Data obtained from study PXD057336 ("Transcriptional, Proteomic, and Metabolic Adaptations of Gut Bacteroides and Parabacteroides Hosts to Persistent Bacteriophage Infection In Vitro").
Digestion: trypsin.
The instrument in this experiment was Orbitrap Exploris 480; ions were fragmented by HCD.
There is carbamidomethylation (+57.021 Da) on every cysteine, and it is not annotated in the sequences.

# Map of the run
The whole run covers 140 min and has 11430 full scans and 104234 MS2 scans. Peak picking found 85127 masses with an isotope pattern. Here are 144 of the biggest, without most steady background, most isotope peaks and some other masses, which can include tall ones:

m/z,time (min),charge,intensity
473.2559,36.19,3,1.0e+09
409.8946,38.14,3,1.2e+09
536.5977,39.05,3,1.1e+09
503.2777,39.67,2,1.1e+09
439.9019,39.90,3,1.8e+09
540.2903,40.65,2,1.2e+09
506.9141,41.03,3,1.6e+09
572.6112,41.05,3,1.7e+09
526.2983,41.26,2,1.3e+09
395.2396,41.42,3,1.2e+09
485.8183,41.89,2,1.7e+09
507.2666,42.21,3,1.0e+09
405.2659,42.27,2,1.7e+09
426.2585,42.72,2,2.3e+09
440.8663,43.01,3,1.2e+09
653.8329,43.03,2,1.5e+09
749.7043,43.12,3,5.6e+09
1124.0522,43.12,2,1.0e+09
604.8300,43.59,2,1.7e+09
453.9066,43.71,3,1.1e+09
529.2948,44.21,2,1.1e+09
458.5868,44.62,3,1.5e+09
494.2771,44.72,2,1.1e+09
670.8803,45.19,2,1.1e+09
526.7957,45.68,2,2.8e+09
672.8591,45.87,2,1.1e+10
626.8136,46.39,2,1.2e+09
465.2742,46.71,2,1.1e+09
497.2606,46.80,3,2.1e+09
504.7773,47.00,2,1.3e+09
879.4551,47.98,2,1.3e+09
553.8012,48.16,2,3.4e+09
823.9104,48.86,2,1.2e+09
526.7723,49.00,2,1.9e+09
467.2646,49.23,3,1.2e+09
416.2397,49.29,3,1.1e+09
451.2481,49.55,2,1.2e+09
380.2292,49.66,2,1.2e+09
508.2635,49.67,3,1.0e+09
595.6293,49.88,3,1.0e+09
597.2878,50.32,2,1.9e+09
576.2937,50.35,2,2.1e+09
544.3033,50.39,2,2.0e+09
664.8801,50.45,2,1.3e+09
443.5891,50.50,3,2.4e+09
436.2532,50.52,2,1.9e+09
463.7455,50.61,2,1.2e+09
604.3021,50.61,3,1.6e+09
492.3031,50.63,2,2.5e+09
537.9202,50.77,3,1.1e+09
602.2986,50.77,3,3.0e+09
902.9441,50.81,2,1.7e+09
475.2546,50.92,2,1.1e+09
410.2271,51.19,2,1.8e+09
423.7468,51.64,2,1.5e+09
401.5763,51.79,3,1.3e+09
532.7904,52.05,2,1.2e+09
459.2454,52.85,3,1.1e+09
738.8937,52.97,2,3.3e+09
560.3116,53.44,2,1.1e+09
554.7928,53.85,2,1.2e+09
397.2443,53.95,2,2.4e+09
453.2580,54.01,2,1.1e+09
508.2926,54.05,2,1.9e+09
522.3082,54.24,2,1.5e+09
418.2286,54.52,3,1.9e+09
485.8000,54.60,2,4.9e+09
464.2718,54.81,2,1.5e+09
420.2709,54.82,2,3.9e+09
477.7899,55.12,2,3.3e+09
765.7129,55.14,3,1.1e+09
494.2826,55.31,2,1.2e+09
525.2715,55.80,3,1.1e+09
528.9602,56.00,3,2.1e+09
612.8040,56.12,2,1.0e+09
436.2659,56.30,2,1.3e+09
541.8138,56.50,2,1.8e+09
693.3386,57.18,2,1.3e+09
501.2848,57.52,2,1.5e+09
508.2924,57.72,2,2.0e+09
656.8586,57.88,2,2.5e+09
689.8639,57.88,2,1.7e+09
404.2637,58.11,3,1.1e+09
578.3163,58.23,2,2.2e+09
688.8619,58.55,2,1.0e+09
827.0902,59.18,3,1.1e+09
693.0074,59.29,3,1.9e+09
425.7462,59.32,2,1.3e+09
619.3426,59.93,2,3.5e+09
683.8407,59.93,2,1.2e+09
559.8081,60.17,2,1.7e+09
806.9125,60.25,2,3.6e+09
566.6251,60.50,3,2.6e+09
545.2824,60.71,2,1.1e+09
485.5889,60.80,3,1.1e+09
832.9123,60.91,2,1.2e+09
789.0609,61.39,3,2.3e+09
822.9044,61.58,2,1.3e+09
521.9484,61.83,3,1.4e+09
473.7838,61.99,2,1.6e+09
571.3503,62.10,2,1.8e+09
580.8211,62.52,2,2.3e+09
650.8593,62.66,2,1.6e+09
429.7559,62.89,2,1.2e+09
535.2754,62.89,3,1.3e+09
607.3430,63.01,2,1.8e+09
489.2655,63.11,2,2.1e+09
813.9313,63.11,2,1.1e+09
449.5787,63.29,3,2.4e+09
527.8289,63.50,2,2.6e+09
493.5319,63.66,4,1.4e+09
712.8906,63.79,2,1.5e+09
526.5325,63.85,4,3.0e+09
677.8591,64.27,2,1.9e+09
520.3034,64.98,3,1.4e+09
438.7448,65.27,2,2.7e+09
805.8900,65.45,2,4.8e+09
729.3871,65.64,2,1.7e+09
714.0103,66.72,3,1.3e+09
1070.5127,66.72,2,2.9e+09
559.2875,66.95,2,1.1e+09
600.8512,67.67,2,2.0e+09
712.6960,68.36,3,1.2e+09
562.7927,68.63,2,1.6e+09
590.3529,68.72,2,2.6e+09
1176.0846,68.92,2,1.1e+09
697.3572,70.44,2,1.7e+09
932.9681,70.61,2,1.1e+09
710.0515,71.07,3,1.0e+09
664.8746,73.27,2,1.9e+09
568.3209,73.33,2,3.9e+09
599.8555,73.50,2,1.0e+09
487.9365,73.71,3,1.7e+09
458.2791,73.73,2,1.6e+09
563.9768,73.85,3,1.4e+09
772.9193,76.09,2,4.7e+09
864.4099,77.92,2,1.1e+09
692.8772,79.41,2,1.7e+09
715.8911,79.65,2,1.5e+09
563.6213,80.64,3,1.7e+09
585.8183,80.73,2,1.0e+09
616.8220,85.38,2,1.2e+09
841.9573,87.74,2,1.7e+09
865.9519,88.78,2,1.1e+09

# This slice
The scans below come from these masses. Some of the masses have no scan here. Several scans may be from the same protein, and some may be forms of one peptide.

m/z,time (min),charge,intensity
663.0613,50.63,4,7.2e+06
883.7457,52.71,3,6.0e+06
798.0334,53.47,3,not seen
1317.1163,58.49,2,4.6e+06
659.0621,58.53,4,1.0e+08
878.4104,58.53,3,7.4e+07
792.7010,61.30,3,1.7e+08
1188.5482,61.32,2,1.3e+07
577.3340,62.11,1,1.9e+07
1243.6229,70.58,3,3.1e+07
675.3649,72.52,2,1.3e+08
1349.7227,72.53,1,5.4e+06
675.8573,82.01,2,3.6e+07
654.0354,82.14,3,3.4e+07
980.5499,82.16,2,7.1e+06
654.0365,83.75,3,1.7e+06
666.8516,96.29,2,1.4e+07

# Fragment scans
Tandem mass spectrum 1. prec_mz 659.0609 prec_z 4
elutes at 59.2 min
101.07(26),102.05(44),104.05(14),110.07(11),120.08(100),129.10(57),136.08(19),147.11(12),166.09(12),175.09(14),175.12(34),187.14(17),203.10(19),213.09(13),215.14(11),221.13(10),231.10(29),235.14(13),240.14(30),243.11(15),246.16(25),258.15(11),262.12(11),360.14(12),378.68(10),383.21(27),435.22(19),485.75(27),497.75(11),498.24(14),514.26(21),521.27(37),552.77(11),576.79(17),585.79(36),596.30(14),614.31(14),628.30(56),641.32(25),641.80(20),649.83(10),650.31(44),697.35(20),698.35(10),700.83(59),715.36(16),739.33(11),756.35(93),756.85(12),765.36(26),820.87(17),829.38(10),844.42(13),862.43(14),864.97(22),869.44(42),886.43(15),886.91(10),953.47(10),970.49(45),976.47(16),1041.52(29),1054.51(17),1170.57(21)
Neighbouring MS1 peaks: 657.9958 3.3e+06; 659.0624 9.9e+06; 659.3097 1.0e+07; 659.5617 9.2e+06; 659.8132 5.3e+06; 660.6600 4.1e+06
Peptide call: EKLNETFNQETEEATLQNMHAR
Conf.: 99%
Source protein: Peptidylprolyl isomerase (DWX27_04350, A0AAQ0LQM7, Bacteroides intestinalis)
Fragment assignments: 120.08 -> immonium F | 756.35 -> y6 | 700.83 -> y12++ | 628.30 -> y5 | 970.49 -> y8 | 650.31 -> y11++ | 102.05 -> a1 | 869.44 -> y7 | 521.27 -> y9++ | 585.79 -> y10++ | 175.12 -> y1 | 240.14 -> b2-H2O | 231.10 -> internal-ET | 1041.52 -> y9 | 383.21 -> y3 | 485.75 -> y8++ | 765.36 -> y13++ | 101.07 -> immonium Q | 246.16 -> y2 | 514.26 -> y4 | 1170.57 -> y10 | 697.35 -> b6-H2O | 641.80 -> y11-NH3++ | 435.22 -> y7++ | 203.10 -> internal-ET-CO | 820.87 -> y14-NH3++ | 576.79 -> y10-H2O++ | 187.14 -> internal-TL-CO | 715.36 -> b6 | 976.47 -> b8 | 243.11 -> internal-NQ | 104.05 -> immonium M | 862.43 -> b7 | 614.31 -> b5 | 596.30 -> b5-H2O | 844.42 -> b7-H2O | 213.09 -> internal-ET-H2O | 756.85 -> y13-NH3++ | 360.14 -> internal-ETE | 262.12 -> internal-FN | 110.07 -> immonium H | 739.33 -> y6-NH3 | 258.15 -> b2 | 552.77 -> b9++ | 215.14 -> internal-TL | 378.68 -> y6++ | 829.38 -> y14++ | 953.47 -> y8-NH3

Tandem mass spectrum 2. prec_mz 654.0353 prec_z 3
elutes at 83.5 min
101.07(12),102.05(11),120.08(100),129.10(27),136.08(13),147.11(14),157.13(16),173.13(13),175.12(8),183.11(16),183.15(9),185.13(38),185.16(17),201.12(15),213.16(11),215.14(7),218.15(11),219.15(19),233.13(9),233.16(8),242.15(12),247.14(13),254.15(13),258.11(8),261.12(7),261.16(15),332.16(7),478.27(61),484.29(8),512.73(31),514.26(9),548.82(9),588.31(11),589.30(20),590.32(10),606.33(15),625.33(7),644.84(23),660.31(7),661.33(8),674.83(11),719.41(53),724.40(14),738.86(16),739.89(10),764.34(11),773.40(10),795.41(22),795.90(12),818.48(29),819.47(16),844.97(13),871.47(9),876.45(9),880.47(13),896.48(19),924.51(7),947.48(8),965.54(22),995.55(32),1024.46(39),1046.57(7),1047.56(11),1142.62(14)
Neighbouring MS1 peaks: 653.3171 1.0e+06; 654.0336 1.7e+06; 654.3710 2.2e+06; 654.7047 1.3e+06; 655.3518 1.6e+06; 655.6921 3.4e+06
Peptide call: LSAPIKGN[+0.9840]GGVFVLQPYAK
Conf.: 80%
Source protein: Peptidylprolyl isomerase (DWX27_04350, A0AAQ0LQM7, Bacteroides intestinalis), if the peptide is right
Fragment assignments: 120.08 -> immonium F | 478.27 -> y4 | 719.41 -> y6 | 995.55 -> b11 | 818.48 -> y7 | 129.10 -> y1-H2O | 965.54 -> y8 | 589.30 -> y5-NH3 | 896.48 -> b10 | 219.15 -> internal-VF-CO | 185.16 -> internal-VL-CO | 183.11 -> b2-H2O | 201.12 -> b2 | 606.33 -> y5 | 147.11 -> y1 | 1142.62 -> b12 | 136.08 -> immonium Y | 173.13 -> a2 | 844.97 -> y16++ | 254.15 -> b3-H2O | 247.14 -> internal-VF | 242.15 -> internal-LQ | 101.07 -> immonium Q | 213.16 -> internal-VL | 218.15 -> y2 | 233.13 -> internal-PY-CO | 261.12 -> internal-PY | 332.16 -> internal-PYA

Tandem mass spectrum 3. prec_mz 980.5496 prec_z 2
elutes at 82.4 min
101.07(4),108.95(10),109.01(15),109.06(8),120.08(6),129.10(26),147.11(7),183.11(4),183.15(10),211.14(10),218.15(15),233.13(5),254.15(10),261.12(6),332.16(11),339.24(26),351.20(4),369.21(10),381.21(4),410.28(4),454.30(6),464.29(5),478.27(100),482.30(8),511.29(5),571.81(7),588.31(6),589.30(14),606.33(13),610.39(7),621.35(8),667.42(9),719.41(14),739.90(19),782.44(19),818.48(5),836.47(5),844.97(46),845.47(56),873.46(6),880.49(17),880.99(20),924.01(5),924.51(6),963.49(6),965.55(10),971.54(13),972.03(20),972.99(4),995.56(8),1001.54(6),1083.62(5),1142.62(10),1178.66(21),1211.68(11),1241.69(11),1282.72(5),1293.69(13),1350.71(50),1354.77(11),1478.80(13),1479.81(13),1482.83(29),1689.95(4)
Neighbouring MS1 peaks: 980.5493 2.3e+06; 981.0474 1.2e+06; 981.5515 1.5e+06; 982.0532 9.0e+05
Peptide call: LSAPIKGN[+0.9840]GGVFVLQPYAK
Conf.: 99%
Source protein: Peptidylprolyl isomerase (DWX27_04350, A0AAQ0LQM7, Bacteroides intestinalis)
Fragment assignments: 478.27 -> y4 | 845.47 -> y16++ 13C | 1350.71 -> y13 | 844.97 -> y16++ | 1482.83 -> b15 | 129.10 -> y1-H2O | 339.24 -> internal-PIK | 1178.66 -> y11 | 880.99 -> y17++ 13C | 972.03 -> parent-NH3++ | 739.90 -> y14++ | 782.44 -> b8 | 880.49 -> y17++ | 218.15 -> y2 | 589.30 -> y5-NH3 | 719.41 -> y6 | 971.54 -> parent-H2O++ | 606.33 -> y5 | 1293.69 -> y12 | 1479.81 -> y14 13C | 1478.80 -> y14 | 332.16 -> internal-PYA | 1354.77 -> b14 | 1241.69 -> b13 | 183.15 -> internal-PI-CO | 369.21 -> b4 | 965.55 -> y8 | 211.14 -> internal-PI | 254.15 -> b3-H2O | 1142.62 -> b12 | 667.42 -> b7 | 621.35 -> b13++ | 482.30 -> b5 | 995.56 -> b11 | 610.39 -> b6 | 147.11 -> y1 | 571.81 -> b12++ | 924.51 -> y18++ 13C | 261.12 -> internal-PY | 454.30 -> a5 | 120.08 -> immonium F | 511.29 -> internal-PIKGN[+0.9840] | 818.48 -> y7 | 233.13 -> internal-PY-CO | 924.01 -> y18++ | 464.29 -> b5-H2O | 381.21 -> y3 | 101.07 -> immonium Q | 183.11 -> b2-H2O | 351.20 -> b4-H2O | 410.28 -> internal-APIK

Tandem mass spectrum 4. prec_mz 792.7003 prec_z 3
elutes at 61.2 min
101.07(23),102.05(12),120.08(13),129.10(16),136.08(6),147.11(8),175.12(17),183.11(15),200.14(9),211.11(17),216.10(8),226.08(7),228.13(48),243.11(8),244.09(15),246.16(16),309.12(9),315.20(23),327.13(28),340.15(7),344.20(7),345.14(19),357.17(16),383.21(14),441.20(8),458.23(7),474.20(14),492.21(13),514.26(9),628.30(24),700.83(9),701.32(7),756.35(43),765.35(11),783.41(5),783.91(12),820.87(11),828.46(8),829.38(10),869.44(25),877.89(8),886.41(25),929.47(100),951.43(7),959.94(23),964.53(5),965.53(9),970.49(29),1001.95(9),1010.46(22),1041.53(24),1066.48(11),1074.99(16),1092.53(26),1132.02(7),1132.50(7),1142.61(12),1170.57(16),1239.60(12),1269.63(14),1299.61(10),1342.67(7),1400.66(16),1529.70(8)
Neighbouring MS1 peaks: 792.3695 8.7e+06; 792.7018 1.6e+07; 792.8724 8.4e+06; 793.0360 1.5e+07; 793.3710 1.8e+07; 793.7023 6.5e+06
Relative to scan 1, the neutral mass is about 257.14 Da lighter. Recurring here: scan 1's y6, y7, y8, y9, y10, y12++, y13++ and y14++. Shifted by that mass: scan 1's b5 to 357.17 (b3 here), b6 to 458.23 (b4 here).
Peptide call: LNETFNQETEEATLQNMHAR
Conf.: 99%
Source protein: Peptidylprolyl isomerase (DWX27_04350, A0AAQ0LQM7, Bacteroides intestinalis)
Fragment assignments: 228.13 -> b2 | 756.35 -> y6 | 970.49 -> y8 | 869.44 -> y7 | 886.41 -> y15++ | 628.30 -> y5 | 1041.53 -> y9 | 959.94 -> y16++ | 101.07 -> immonium Q | 1010.46 -> y17++ | 175.12 -> y1 | 211.11 -> b2-NH3 | 1400.66 -> y12 | 246.16 -> y2 | 357.17 -> b3 | 1074.99 -> y18++ | 1170.57 -> y10 | 244.09 -> internal-NE | 383.21 -> y3 | 120.08 -> immonium F | 102.05 -> immonium E | 765.35 -> y13++ | 820.87 -> y14-NH3++ | 1066.48 -> y18-NH3++ | 829.38 -> y14++ | 1299.61 -> y11 | 700.83 -> y12++ | 200.14 -> a2 | 514.26 -> y4 | 1001.95 -> y17-NH3++ | 216.10 -> internal-NE-CO | 877.89 -> y15-NH3++ | 441.20 -> b4-NH3 | 1529.70 -> y13 | 243.11 -> internal-NQ | 226.08 -> internal-NE-H2O | 458.23 -> b4 | 701.32 -> b6-H2O | 951.43 -> y16-NH3++ | 340.15 -> b3-NH3
Probably mixed in: ESQFYPTDEQLAR [z=2] - 345.14 -> b3 | 492.21 -> b4 | 929.47 -> y8 | 1092.53 -> y9 | 1239.60 -> y10

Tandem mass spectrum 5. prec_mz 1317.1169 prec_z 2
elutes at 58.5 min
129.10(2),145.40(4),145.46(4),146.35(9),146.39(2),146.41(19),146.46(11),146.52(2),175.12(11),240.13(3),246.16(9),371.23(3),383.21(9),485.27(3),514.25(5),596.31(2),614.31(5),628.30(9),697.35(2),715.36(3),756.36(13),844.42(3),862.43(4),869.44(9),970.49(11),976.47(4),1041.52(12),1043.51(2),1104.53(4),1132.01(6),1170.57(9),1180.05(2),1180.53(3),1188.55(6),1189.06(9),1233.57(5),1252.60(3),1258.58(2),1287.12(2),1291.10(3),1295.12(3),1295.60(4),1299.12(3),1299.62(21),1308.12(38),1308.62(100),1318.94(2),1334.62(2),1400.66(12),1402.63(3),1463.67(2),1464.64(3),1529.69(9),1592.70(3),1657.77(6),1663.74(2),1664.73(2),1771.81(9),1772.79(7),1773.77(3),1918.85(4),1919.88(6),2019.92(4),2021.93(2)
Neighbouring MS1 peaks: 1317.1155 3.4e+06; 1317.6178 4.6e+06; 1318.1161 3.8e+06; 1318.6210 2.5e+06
The same neutral mass as scan 1, in a different charge state. Recurring here: scan 1's y3, y4, y5, y6, y7, y8, y9 and y10.
Peptide call: EKLNETFNQETEEATLQNMHAR
Conf.: 99%
Source protein: Peptidylprolyl isomerase (DWX27_04350, A0AAQ0LQM7, Bacteroides intestinalis)
Fragment assignments: 1299.62 -> y11 | 756.36 -> y6 | 1041.52 -> y9 | 1400.66 -> y12 | 970.49 -> y8 | 175.12 -> y1 | 628.30 -> y5 | 1189.06 -> y20++ 13C | 246.16 -> y2 | 869.44 -> y7 | 1170.57 -> y10 | 1529.69 -> y13 | 383.21 -> y3 | 1771.81 -> y15 | 1657.77 -> y14 | 1188.55 -> y20++ | 1132.01 -> y19++ | 1233.57 -> b10 | 614.31 -> b5 | 514.25 -> y4 | 862.43 -> b7 | 1918.85 -> y16 | 976.47 -> b8 | 2019.92 -> y17 | 1104.53 -> b9 | 715.36 -> b6 | 1592.70 -> b13 | 844.42 -> b7-H2O | 240.13 -> b2-H2O | 485.27 -> b4 | 1252.60 -> y21++ | 371.23 -> b3 | 1463.67 -> b12 | 697.35 -> b6-H2O | 596.31 -> b5-H2O | 1334.62 -> b11 | 1663.74 -> b14

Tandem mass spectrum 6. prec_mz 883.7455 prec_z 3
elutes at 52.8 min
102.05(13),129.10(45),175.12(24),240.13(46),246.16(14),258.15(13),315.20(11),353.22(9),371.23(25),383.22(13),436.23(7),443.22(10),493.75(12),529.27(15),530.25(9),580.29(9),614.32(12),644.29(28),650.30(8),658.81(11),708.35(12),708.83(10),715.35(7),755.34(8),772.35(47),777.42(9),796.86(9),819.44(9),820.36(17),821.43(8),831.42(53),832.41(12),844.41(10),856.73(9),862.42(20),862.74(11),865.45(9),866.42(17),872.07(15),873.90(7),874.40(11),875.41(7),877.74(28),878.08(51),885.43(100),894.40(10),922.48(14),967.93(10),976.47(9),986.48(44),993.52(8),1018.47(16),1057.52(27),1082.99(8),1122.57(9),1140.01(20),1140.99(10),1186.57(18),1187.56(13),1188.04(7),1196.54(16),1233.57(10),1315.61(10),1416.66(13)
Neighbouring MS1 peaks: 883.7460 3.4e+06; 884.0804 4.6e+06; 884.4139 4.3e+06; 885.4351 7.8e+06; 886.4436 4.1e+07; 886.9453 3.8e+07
Relative to scan 5, this peptide measures about 16.00 Da heavier. The peaks in common include that scan's b3, b5, b7, b8, b10, y1, y2 and y3. Shifted by that mass: that scan's y4 to 530.25, y5 to 644.29, y6 to 772.35, y7 to 885.43, y8 to 986.48.
Peptide call: EKLNETFNQETEEATLQNM[+15.9949]HAR
Conf.: 99%
Source protein: Peptidylprolyl isomerase (DWX27_04350, A0AAQ0LQM7, Bacteroides intestinalis)
Fragment assignments: 885.43 -> y7 | 878.08 -> parent-NH3+++ | 772.35 -> y6 | 240.13 -> b2-H2O | 986.48 -> y8 | 644.29 -> y5 | 877.74 -> parent-H2O+++ | 1057.52 -> y9 | 371.23 -> b3 | 175.12 -> y1 | 862.42 -> b7 | 1140.01 -> y19++ | 1186.57 -> y10 | 1196.54 -> y20++ | 1018.47 -> y17++ | 246.16 -> y2 | 922.48 -> y8-CH4SO | 102.05 -> a1 | 1187.56 -> y20-H2O++ | 1416.66 -> y12 | 258.15 -> b2 | 383.22 -> y3 | 493.75 -> y8++ | 708.35 -> y6-CH4SO | 614.32 -> b5 | 874.40 -> b15-NH3++ | 658.81 -> b11-H2O++ | 708.83 -> y12++ | 1315.61 -> y11 | 443.22 -> y7++ | 1233.57 -> b10 | 967.93 -> y16++ | 894.40 -> y15++ | 844.41 -> b7-H2O | 976.47 -> b8 | 530.25 -> y4 | 1122.57 -> y10-CH4SO | 796.86 -> b13++ | 353.22 -> b3-H2O | 993.52 -> y9-CH4SO | 821.43 -> y7-CH4SO | 1082.99 -> y18++ | 873.90 -> b15-H2O++ | 1188.04 -> y20-NH3++

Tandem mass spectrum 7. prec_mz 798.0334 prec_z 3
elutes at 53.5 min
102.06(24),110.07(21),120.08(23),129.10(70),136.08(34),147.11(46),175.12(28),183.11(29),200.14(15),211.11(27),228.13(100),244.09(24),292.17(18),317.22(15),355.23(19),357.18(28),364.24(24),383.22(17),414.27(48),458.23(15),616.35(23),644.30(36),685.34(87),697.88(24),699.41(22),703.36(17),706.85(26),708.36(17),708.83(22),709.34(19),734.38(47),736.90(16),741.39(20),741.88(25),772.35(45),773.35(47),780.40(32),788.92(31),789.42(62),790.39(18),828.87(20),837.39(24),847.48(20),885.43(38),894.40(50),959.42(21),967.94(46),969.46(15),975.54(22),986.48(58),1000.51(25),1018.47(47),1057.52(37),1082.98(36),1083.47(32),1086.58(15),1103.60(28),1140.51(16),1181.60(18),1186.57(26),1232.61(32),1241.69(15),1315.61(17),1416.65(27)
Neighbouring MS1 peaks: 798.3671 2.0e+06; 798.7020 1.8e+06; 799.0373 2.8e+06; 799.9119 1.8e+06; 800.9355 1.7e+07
Compared with scan 4, the neutral mass is about 16.00 Da heavier. Shared peaks include scan 4's b2, b3, b4, y1 and y3. Moved by the same mass: that scan's y5 to 644.30, y6 to 772.35, y7 to 885.43, y8 to 986.48, y9 to 1057.52.
Peptide call: LNETFNQETEEATLQNM[+15.9949]HAR
Conf.: 99%
Source protein: Peptidylprolyl isomerase (DWX27_04350, A0AAQ0LQM7, Bacteroides intestinalis)
Fragment assignments: 228.13 -> b2 | 986.48 -> y8 | 894.40 -> y15++ | 1018.47 -> y17++ | 773.35 -> y13++ | 967.94 -> y16++ | 772.35 -> y6 | 885.43 -> y7 | 1057.52 -> y9 | 644.30 -> y5 | 1082.98 -> y18++ | 175.12 -> y1 | 357.18 -> b3 | 211.11 -> b2-NH3 | 1416.65 -> y12 | 1186.57 -> y10 | 244.09 -> internal-NE | 102.06 -> immonium E | 837.39 -> y14++ | 120.08 -> immonium F | 708.83 -> y12++ | 110.07 -> immonium H | 959.42 -> b8-NH3 | 828.87 -> y14-NH3++ | 383.22 -> y3 | 708.36 -> y6-CH4SO | 1315.61 -> y11 | 969.46 -> y8-NH3 | 200.14 -> a2 | 458.23 -> b4

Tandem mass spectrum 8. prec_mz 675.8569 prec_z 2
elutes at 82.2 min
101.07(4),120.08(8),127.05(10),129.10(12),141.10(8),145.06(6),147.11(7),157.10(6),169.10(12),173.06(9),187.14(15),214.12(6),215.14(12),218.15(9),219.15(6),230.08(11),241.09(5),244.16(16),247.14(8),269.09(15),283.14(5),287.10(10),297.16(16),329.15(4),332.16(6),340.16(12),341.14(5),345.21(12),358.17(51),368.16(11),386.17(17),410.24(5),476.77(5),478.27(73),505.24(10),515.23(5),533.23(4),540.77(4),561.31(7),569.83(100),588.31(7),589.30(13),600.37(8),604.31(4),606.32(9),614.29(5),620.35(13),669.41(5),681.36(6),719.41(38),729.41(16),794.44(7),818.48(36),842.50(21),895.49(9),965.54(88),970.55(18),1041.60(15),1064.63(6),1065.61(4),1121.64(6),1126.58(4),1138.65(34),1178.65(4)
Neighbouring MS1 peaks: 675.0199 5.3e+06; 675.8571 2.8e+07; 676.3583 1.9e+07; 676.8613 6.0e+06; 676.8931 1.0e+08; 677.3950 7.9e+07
Relative to scan 3, this peptide measures about 609.39 Da lighter. The peaks in common include that scan's y1, y2, y4, y5, y6, y7, y8 and y11. Moved by the same mass: scan 3's b8 to 173.06 (b2 here), b11 to 386.17 (b5 here), b12 to 533.23 (b6 here).
Peptide call: GN[+0.9840]GGVFVLQPYAK
Conf.: 98%
Source protein: Peptidylprolyl isomerase (DWX27_04350, A0AAQ0LQM7, Bacteroides intestinalis)
Fragment assignments: 965.54 -> y8 | 478.27 -> y4 | 358.17 -> a5 | 719.41 -> y6 | 818.48 -> y7 | 386.17 -> b5 | 269.09 -> b4-H2O | 589.30 -> y5-NH3 | 129.10 -> y1-H2O | 368.16 -> b5-H2O | 230.08 -> b3 | 287.10 -> b4 | 505.24 -> a6 | 173.06 -> b2 | 218.15 -> y2 | 606.32 -> y5 | 247.14 -> internal-VF | 120.08 -> immonium F | 147.11 -> y1 | 1121.64 -> y10 | 157.10 -> internal-GV | 219.15 -> internal-VF-CO | 214.12 -> internal-GGV | 145.06 -> a2 | 332.16 -> internal-PYA | 515.23 -> b6-H2O | 614.29 -> b7-H2O | 1178.65 -> y11 | 329.15 -> internal-N[+0.9840]GGV | 533.23 -> b6 | 101.07 -> immonium Q

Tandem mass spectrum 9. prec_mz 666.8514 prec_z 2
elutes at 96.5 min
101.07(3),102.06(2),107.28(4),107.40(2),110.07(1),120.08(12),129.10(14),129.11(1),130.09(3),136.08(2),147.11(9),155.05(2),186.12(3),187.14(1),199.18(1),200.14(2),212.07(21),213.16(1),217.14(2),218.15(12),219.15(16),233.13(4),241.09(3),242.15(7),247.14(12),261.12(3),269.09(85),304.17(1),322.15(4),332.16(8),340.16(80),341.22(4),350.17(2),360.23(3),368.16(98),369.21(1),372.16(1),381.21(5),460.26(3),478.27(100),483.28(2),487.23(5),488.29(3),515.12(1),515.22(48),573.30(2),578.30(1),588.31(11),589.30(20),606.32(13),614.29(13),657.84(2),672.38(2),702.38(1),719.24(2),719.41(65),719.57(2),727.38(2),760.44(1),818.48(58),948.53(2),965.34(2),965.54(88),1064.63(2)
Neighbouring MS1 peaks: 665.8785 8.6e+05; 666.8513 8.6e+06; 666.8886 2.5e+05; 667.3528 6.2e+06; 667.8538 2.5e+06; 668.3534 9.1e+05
Relative to scan 8, this peptide measures about 18.01 Da lighter. Shared peaks include scan 8's y1, y2, y4, y5, y6, y7 and y8. Moved by the same mass: scan 8's b2 to 155.05, b3 to 212.07, b4 to 269.09, b5 to 368.16, b6 to 515.22.
Peptide call: GN[-17.0265]GGVFVLQPYAK
Conf.: 70%
Source protein: Peptidylprolyl isomerase (DWX27_04350, A0AAQ0LQM7, Bacteroides intestinalis), if the peptide is right
Fragment assignments: 478.27 -> y4 | 368.16 -> b5 | 965.54 -> y8 | 269.09 -> b4 | 340.16 -> a5 | 719.41 -> y6 | 818.48 -> y7 | 515.22 -> b6 | 212.07 -> b3 | 589.30 -> y5-NH3 | 219.15 -> internal-VF-CO | 129.10 -> y1-H2O | 606.32 -> y5 | 614.29 -> b7 | 120.08 -> immonium F | 247.14 -> internal-VF | 218.15 -> y2 | 147.11 -> y1 | 332.16 -> internal-PYA | 242.15 -> internal-LQ | 487.23 -> a6 | 381.21 -> y3 | 341.22 -> internal-VLQ | 233.13 -> internal-PY-CO | 261.12 -> internal-PY | 488.29 -> internal-FVLQ | 130.09 -> y1-NH3 | 360.23 -> internal-FVL | 101.07 -> immonium Q | 460.26 -> y4-H2O | 241.09 -> a4 | 200.14 -> y2-H2O | 483.28 -> y8++ | 155.05 -> b2 | 136.08 -> immonium Y | 727.38 -> b8 | 657.84 -> parent-H2O++ | 702.38 -> y6-NH3 | 213.16 -> internal-VL | 304.17 -> internal-GVF

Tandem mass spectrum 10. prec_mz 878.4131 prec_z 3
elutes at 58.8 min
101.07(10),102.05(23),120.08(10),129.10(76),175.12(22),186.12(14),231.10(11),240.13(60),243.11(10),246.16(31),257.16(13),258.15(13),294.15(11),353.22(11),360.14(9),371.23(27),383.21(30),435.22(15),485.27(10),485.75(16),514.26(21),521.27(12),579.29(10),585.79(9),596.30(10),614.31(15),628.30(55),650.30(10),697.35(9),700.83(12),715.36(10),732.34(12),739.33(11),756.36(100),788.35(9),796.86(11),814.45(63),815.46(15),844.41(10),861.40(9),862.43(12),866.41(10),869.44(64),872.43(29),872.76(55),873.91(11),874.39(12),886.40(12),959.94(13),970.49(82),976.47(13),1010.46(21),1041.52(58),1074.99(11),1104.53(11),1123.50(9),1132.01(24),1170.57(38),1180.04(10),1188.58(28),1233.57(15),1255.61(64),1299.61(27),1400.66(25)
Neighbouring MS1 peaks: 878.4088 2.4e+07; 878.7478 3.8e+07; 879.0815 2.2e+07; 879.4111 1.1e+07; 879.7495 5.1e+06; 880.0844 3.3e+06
Same neutral mass as scan 5, at another charge and at about the same time. The peaks in common include scan 5's y6, y7, y8, y9, y10, y11, y12 and y19++.
Peptide call: EKLNETFNQETEEATLQNMHAR
Conf.: 99%
Source protein: Peptidylprolyl isomerase (DWX27_04350, A0AAQ0LQM7, Bacteroides intestinalis)
Fragment assignments: 756.36 -> y6 | 970.49 -> y8 | 869.44 -> y7 | 240.13 -> b2-H2O | 1041.52 -> y9 | 628.30 -> y5 | 1170.57 -> y10 | 246.16 -> y2 | 383.21 -> y3 | 371.23 -> b3 | 1299.61 -> y11 | 1400.66 -> y12 | 1132.01 -> y19++ | 102.05 -> a1 | 175.12 -> y1 | 1010.46 -> y17++ | 514.26 -> y4 | 485.75 -> y8++ | 1233.57 -> b10 | 614.31 -> b5 | 435.22 -> y7++ | 258.15 -> b2 | 976.47 -> b8 | 959.94 -> y16++ | 886.40 -> y15++ | 862.43 -> b7 | 732.34 -> b12++ | 521.27 -> y9++ | 874.39 -> b15-NH3++ | 700.83 -> y12++ | 231.10 -> internal-ET | 796.86 -> b13++ | 1104.53 -> b9 | 1074.99 -> y18++ | 739.33 -> y6-NH3 | 353.22 -> b3-H2O | 650.30 -> y11++ | 1180.04 -> y20-NH3++ | 120.08 -> immonium F | 243.11 -> internal-NQ | 715.36 -> b6 | 101.07 -> immonium Q | 596.30 -> b5-H2O | 485.27 -> b4 | 844.41 -> b7-H2O | 585.79 -> y10++ | 788.35 -> b13-NH3++ | 360.14 -> internal-ETE | 697.35 -> b6-H2O

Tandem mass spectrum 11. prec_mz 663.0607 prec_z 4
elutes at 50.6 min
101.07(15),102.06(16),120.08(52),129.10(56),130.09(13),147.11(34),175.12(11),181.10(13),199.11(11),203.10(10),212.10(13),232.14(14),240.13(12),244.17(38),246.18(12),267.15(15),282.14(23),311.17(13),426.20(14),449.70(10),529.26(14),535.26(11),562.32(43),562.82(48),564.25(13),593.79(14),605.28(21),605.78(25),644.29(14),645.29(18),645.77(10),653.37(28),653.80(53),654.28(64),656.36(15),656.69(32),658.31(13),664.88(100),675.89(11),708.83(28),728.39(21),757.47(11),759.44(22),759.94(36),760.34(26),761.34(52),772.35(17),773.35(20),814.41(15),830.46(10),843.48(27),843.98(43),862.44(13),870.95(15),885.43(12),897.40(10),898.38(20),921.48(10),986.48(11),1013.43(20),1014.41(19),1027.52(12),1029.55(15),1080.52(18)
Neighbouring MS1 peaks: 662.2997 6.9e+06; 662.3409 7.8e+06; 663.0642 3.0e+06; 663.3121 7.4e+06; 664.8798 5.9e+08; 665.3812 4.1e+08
The same neutral mass as scan 6, at another charge, but 2 min earlier. Recurring here: scan 6's b7, y1, y5, y6, y7, y8 and y12++.
Peptide call: EKLNETFNQETEEATLQNM[+15.9949]HAR
Conf.: 99%
Source protein: Peptidylprolyl isomerase (DWX27_04350, A0AAQ0LQM7, Bacteroides intestinalis)
Fragment assignments: 120.08 -> immonium F | 708.83 -> y12++ | 760.34 -> y19+++ | 773.35 -> y13++ | 772.35 -> y6 | 102.06 -> a1 | 101.07 -> immonium Q | 529.26 -> y9++ | 593.79 -> y10++ | 644.29 -> y5 | 658.31 -> y11++ | 862.44 -> b7 | 885.43 -> y7 | 240.13 -> b2-H2O | 175.12 -> y1 | 986.48 -> y8

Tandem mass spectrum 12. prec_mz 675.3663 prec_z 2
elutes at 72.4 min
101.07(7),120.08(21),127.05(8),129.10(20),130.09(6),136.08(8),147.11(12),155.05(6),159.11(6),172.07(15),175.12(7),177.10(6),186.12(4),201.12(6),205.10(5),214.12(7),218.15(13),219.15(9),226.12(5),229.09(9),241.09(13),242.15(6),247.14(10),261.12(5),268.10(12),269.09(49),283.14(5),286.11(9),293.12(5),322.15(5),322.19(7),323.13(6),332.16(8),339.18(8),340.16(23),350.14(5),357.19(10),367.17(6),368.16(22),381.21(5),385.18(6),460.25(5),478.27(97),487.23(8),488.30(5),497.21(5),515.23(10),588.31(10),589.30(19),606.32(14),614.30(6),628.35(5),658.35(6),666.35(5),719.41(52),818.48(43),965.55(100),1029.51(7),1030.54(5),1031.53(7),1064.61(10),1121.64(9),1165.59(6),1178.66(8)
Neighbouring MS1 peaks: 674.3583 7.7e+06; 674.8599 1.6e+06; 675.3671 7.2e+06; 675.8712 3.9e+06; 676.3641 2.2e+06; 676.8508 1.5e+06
Against scan 8, this peptide measures about 0.98 Da lighter. The peaks in common include scan 8's y2, y4, y5, y6, y7, y8, y10 and y11. Shifted by that mass: that scan's b2 to 172.07, b3 to 229.09, b4 to 286.11, b5 to 385.18.
Peptide call: GNGGVFVLQPYAK
Conf.: 98%
Source protein: Peptidylprolyl isomerase (DWX27_04350, A0AAQ0LQM7, Bacteroides intestinalis)
Fragment assignments: 965.55 -> y8 | 478.27 -> y4 | 719.41 -> y6 | 269.09 -> b4-NH3 | 818.48 -> y7 | 368.16 -> b5-NH3 | 120.08 -> immonium F | 129.10 -> y1-H2O | 589.30 -> y5-NH3 | 172.07 -> b2 | 606.32 -> y5 | 218.15 -> y2 | 147.11 -> y1 | 268.10 -> b4-H2O | 357.19 -> a5 | 515.23 -> b6-NH3 | 1064.61 -> y9 | 247.14 -> internal-VF | 1121.64 -> y10 | 286.11 -> b4 | 229.09 -> b3 | 219.15 -> internal-VF-CO | 1178.66 -> y11 | 136.08 -> immonium Y | 332.16 -> internal-PYA | 214.12 -> internal-GGV | 101.07 -> immonium Q | 367.17 -> b5-H2O | 155.05 -> b2-NH3 | 201.12 -> y2-NH3 | 614.30 -> b7-NH3 | 385.18 -> b5 | 242.15 -> internal-LQ | 130.09 -> y1-NH3 | 381.21 -> y3 | 666.35 -> parent-H2O++ | 226.12 -> internal-QP | 460.25 -> y4-H2O | 261.12 -> internal-PY

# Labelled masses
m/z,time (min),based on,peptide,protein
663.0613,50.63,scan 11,EKLNETFNQETEEATLQNM[+15.9949]HAR,Peptidylprolyl isomerase (A0AAQ0LQM7)
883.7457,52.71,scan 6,EKLNETFNQETEEATLQNM[+15.9949]HAR,Peptidylprolyl isomerase (A0AAQ0LQM7)
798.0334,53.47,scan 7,LNETFNQETEEATLQNM[+15.9949]HAR,Peptidylprolyl isomerase (A0AAQ0LQM7)
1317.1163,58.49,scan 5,EKLNETFNQETEEATLQNMHAR,Peptidylprolyl isomerase (A0AAQ0LQM7)
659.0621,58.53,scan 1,EKLNETFNQETEEATLQNMHAR,Peptidylprolyl isomerase (A0AAQ0LQM7)
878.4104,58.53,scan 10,EKLNETFNQETEEATLQNMHAR,Peptidylprolyl isomerase (A0AAQ0LQM7)
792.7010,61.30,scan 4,LNETFNQETEEATLQNMHAR,Peptidylprolyl isomerase (A0AAQ0LQM7)
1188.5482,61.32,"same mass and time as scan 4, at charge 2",LNETFNQETEEATLQNMHAR,Peptidylprolyl isomerase (A0AAQ0LQM7)
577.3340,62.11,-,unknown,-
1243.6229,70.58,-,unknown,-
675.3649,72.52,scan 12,GNGGVFVLQPYAK,Peptidylprolyl isomerase (A0AAQ0LQM7)
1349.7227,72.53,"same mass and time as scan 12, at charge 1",GNGGVFVLQPYAK,Peptidylprolyl isomerase (A0AAQ0LQM7)
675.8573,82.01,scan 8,GN[+0.9840]GGVFVLQPYAK,Peptidylprolyl isomerase (A0AAQ0LQM7)
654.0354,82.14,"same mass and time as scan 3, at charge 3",LSAPIKGN[+0.9840]GGVFVLQPYAK,Peptidylprolyl isomerase (A0AAQ0LQM7)
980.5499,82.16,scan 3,LSAPIKGN[+0.9840]GGVFVLQPYAK,Peptidylprolyl isomerase (A0AAQ0LQM7)
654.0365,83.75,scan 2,LSAPIKGN[+0.9840]GGVFVLQPYAK (uncertain),"Peptidylprolyl isomerase (A0AAQ0LQM7), if the peptide is right"
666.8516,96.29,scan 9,GN[-17.0265]GGVFVLQPYAK (uncertain),"Peptidylprolyl isomerase (A0AAQ0LQM7), if the peptide is right"

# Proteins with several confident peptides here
- Scans 1, 3, 4, 5, 6, 7, 8, 10, 11 and 12: 4 peptides of Peptidylprolyl isomerase (DWX27_04350, A0AAQ0LQM7, Bacteroides intestinalis). These scans cover residues 649-689 of its 712 residues. Scans 2 and 9 may belong here too.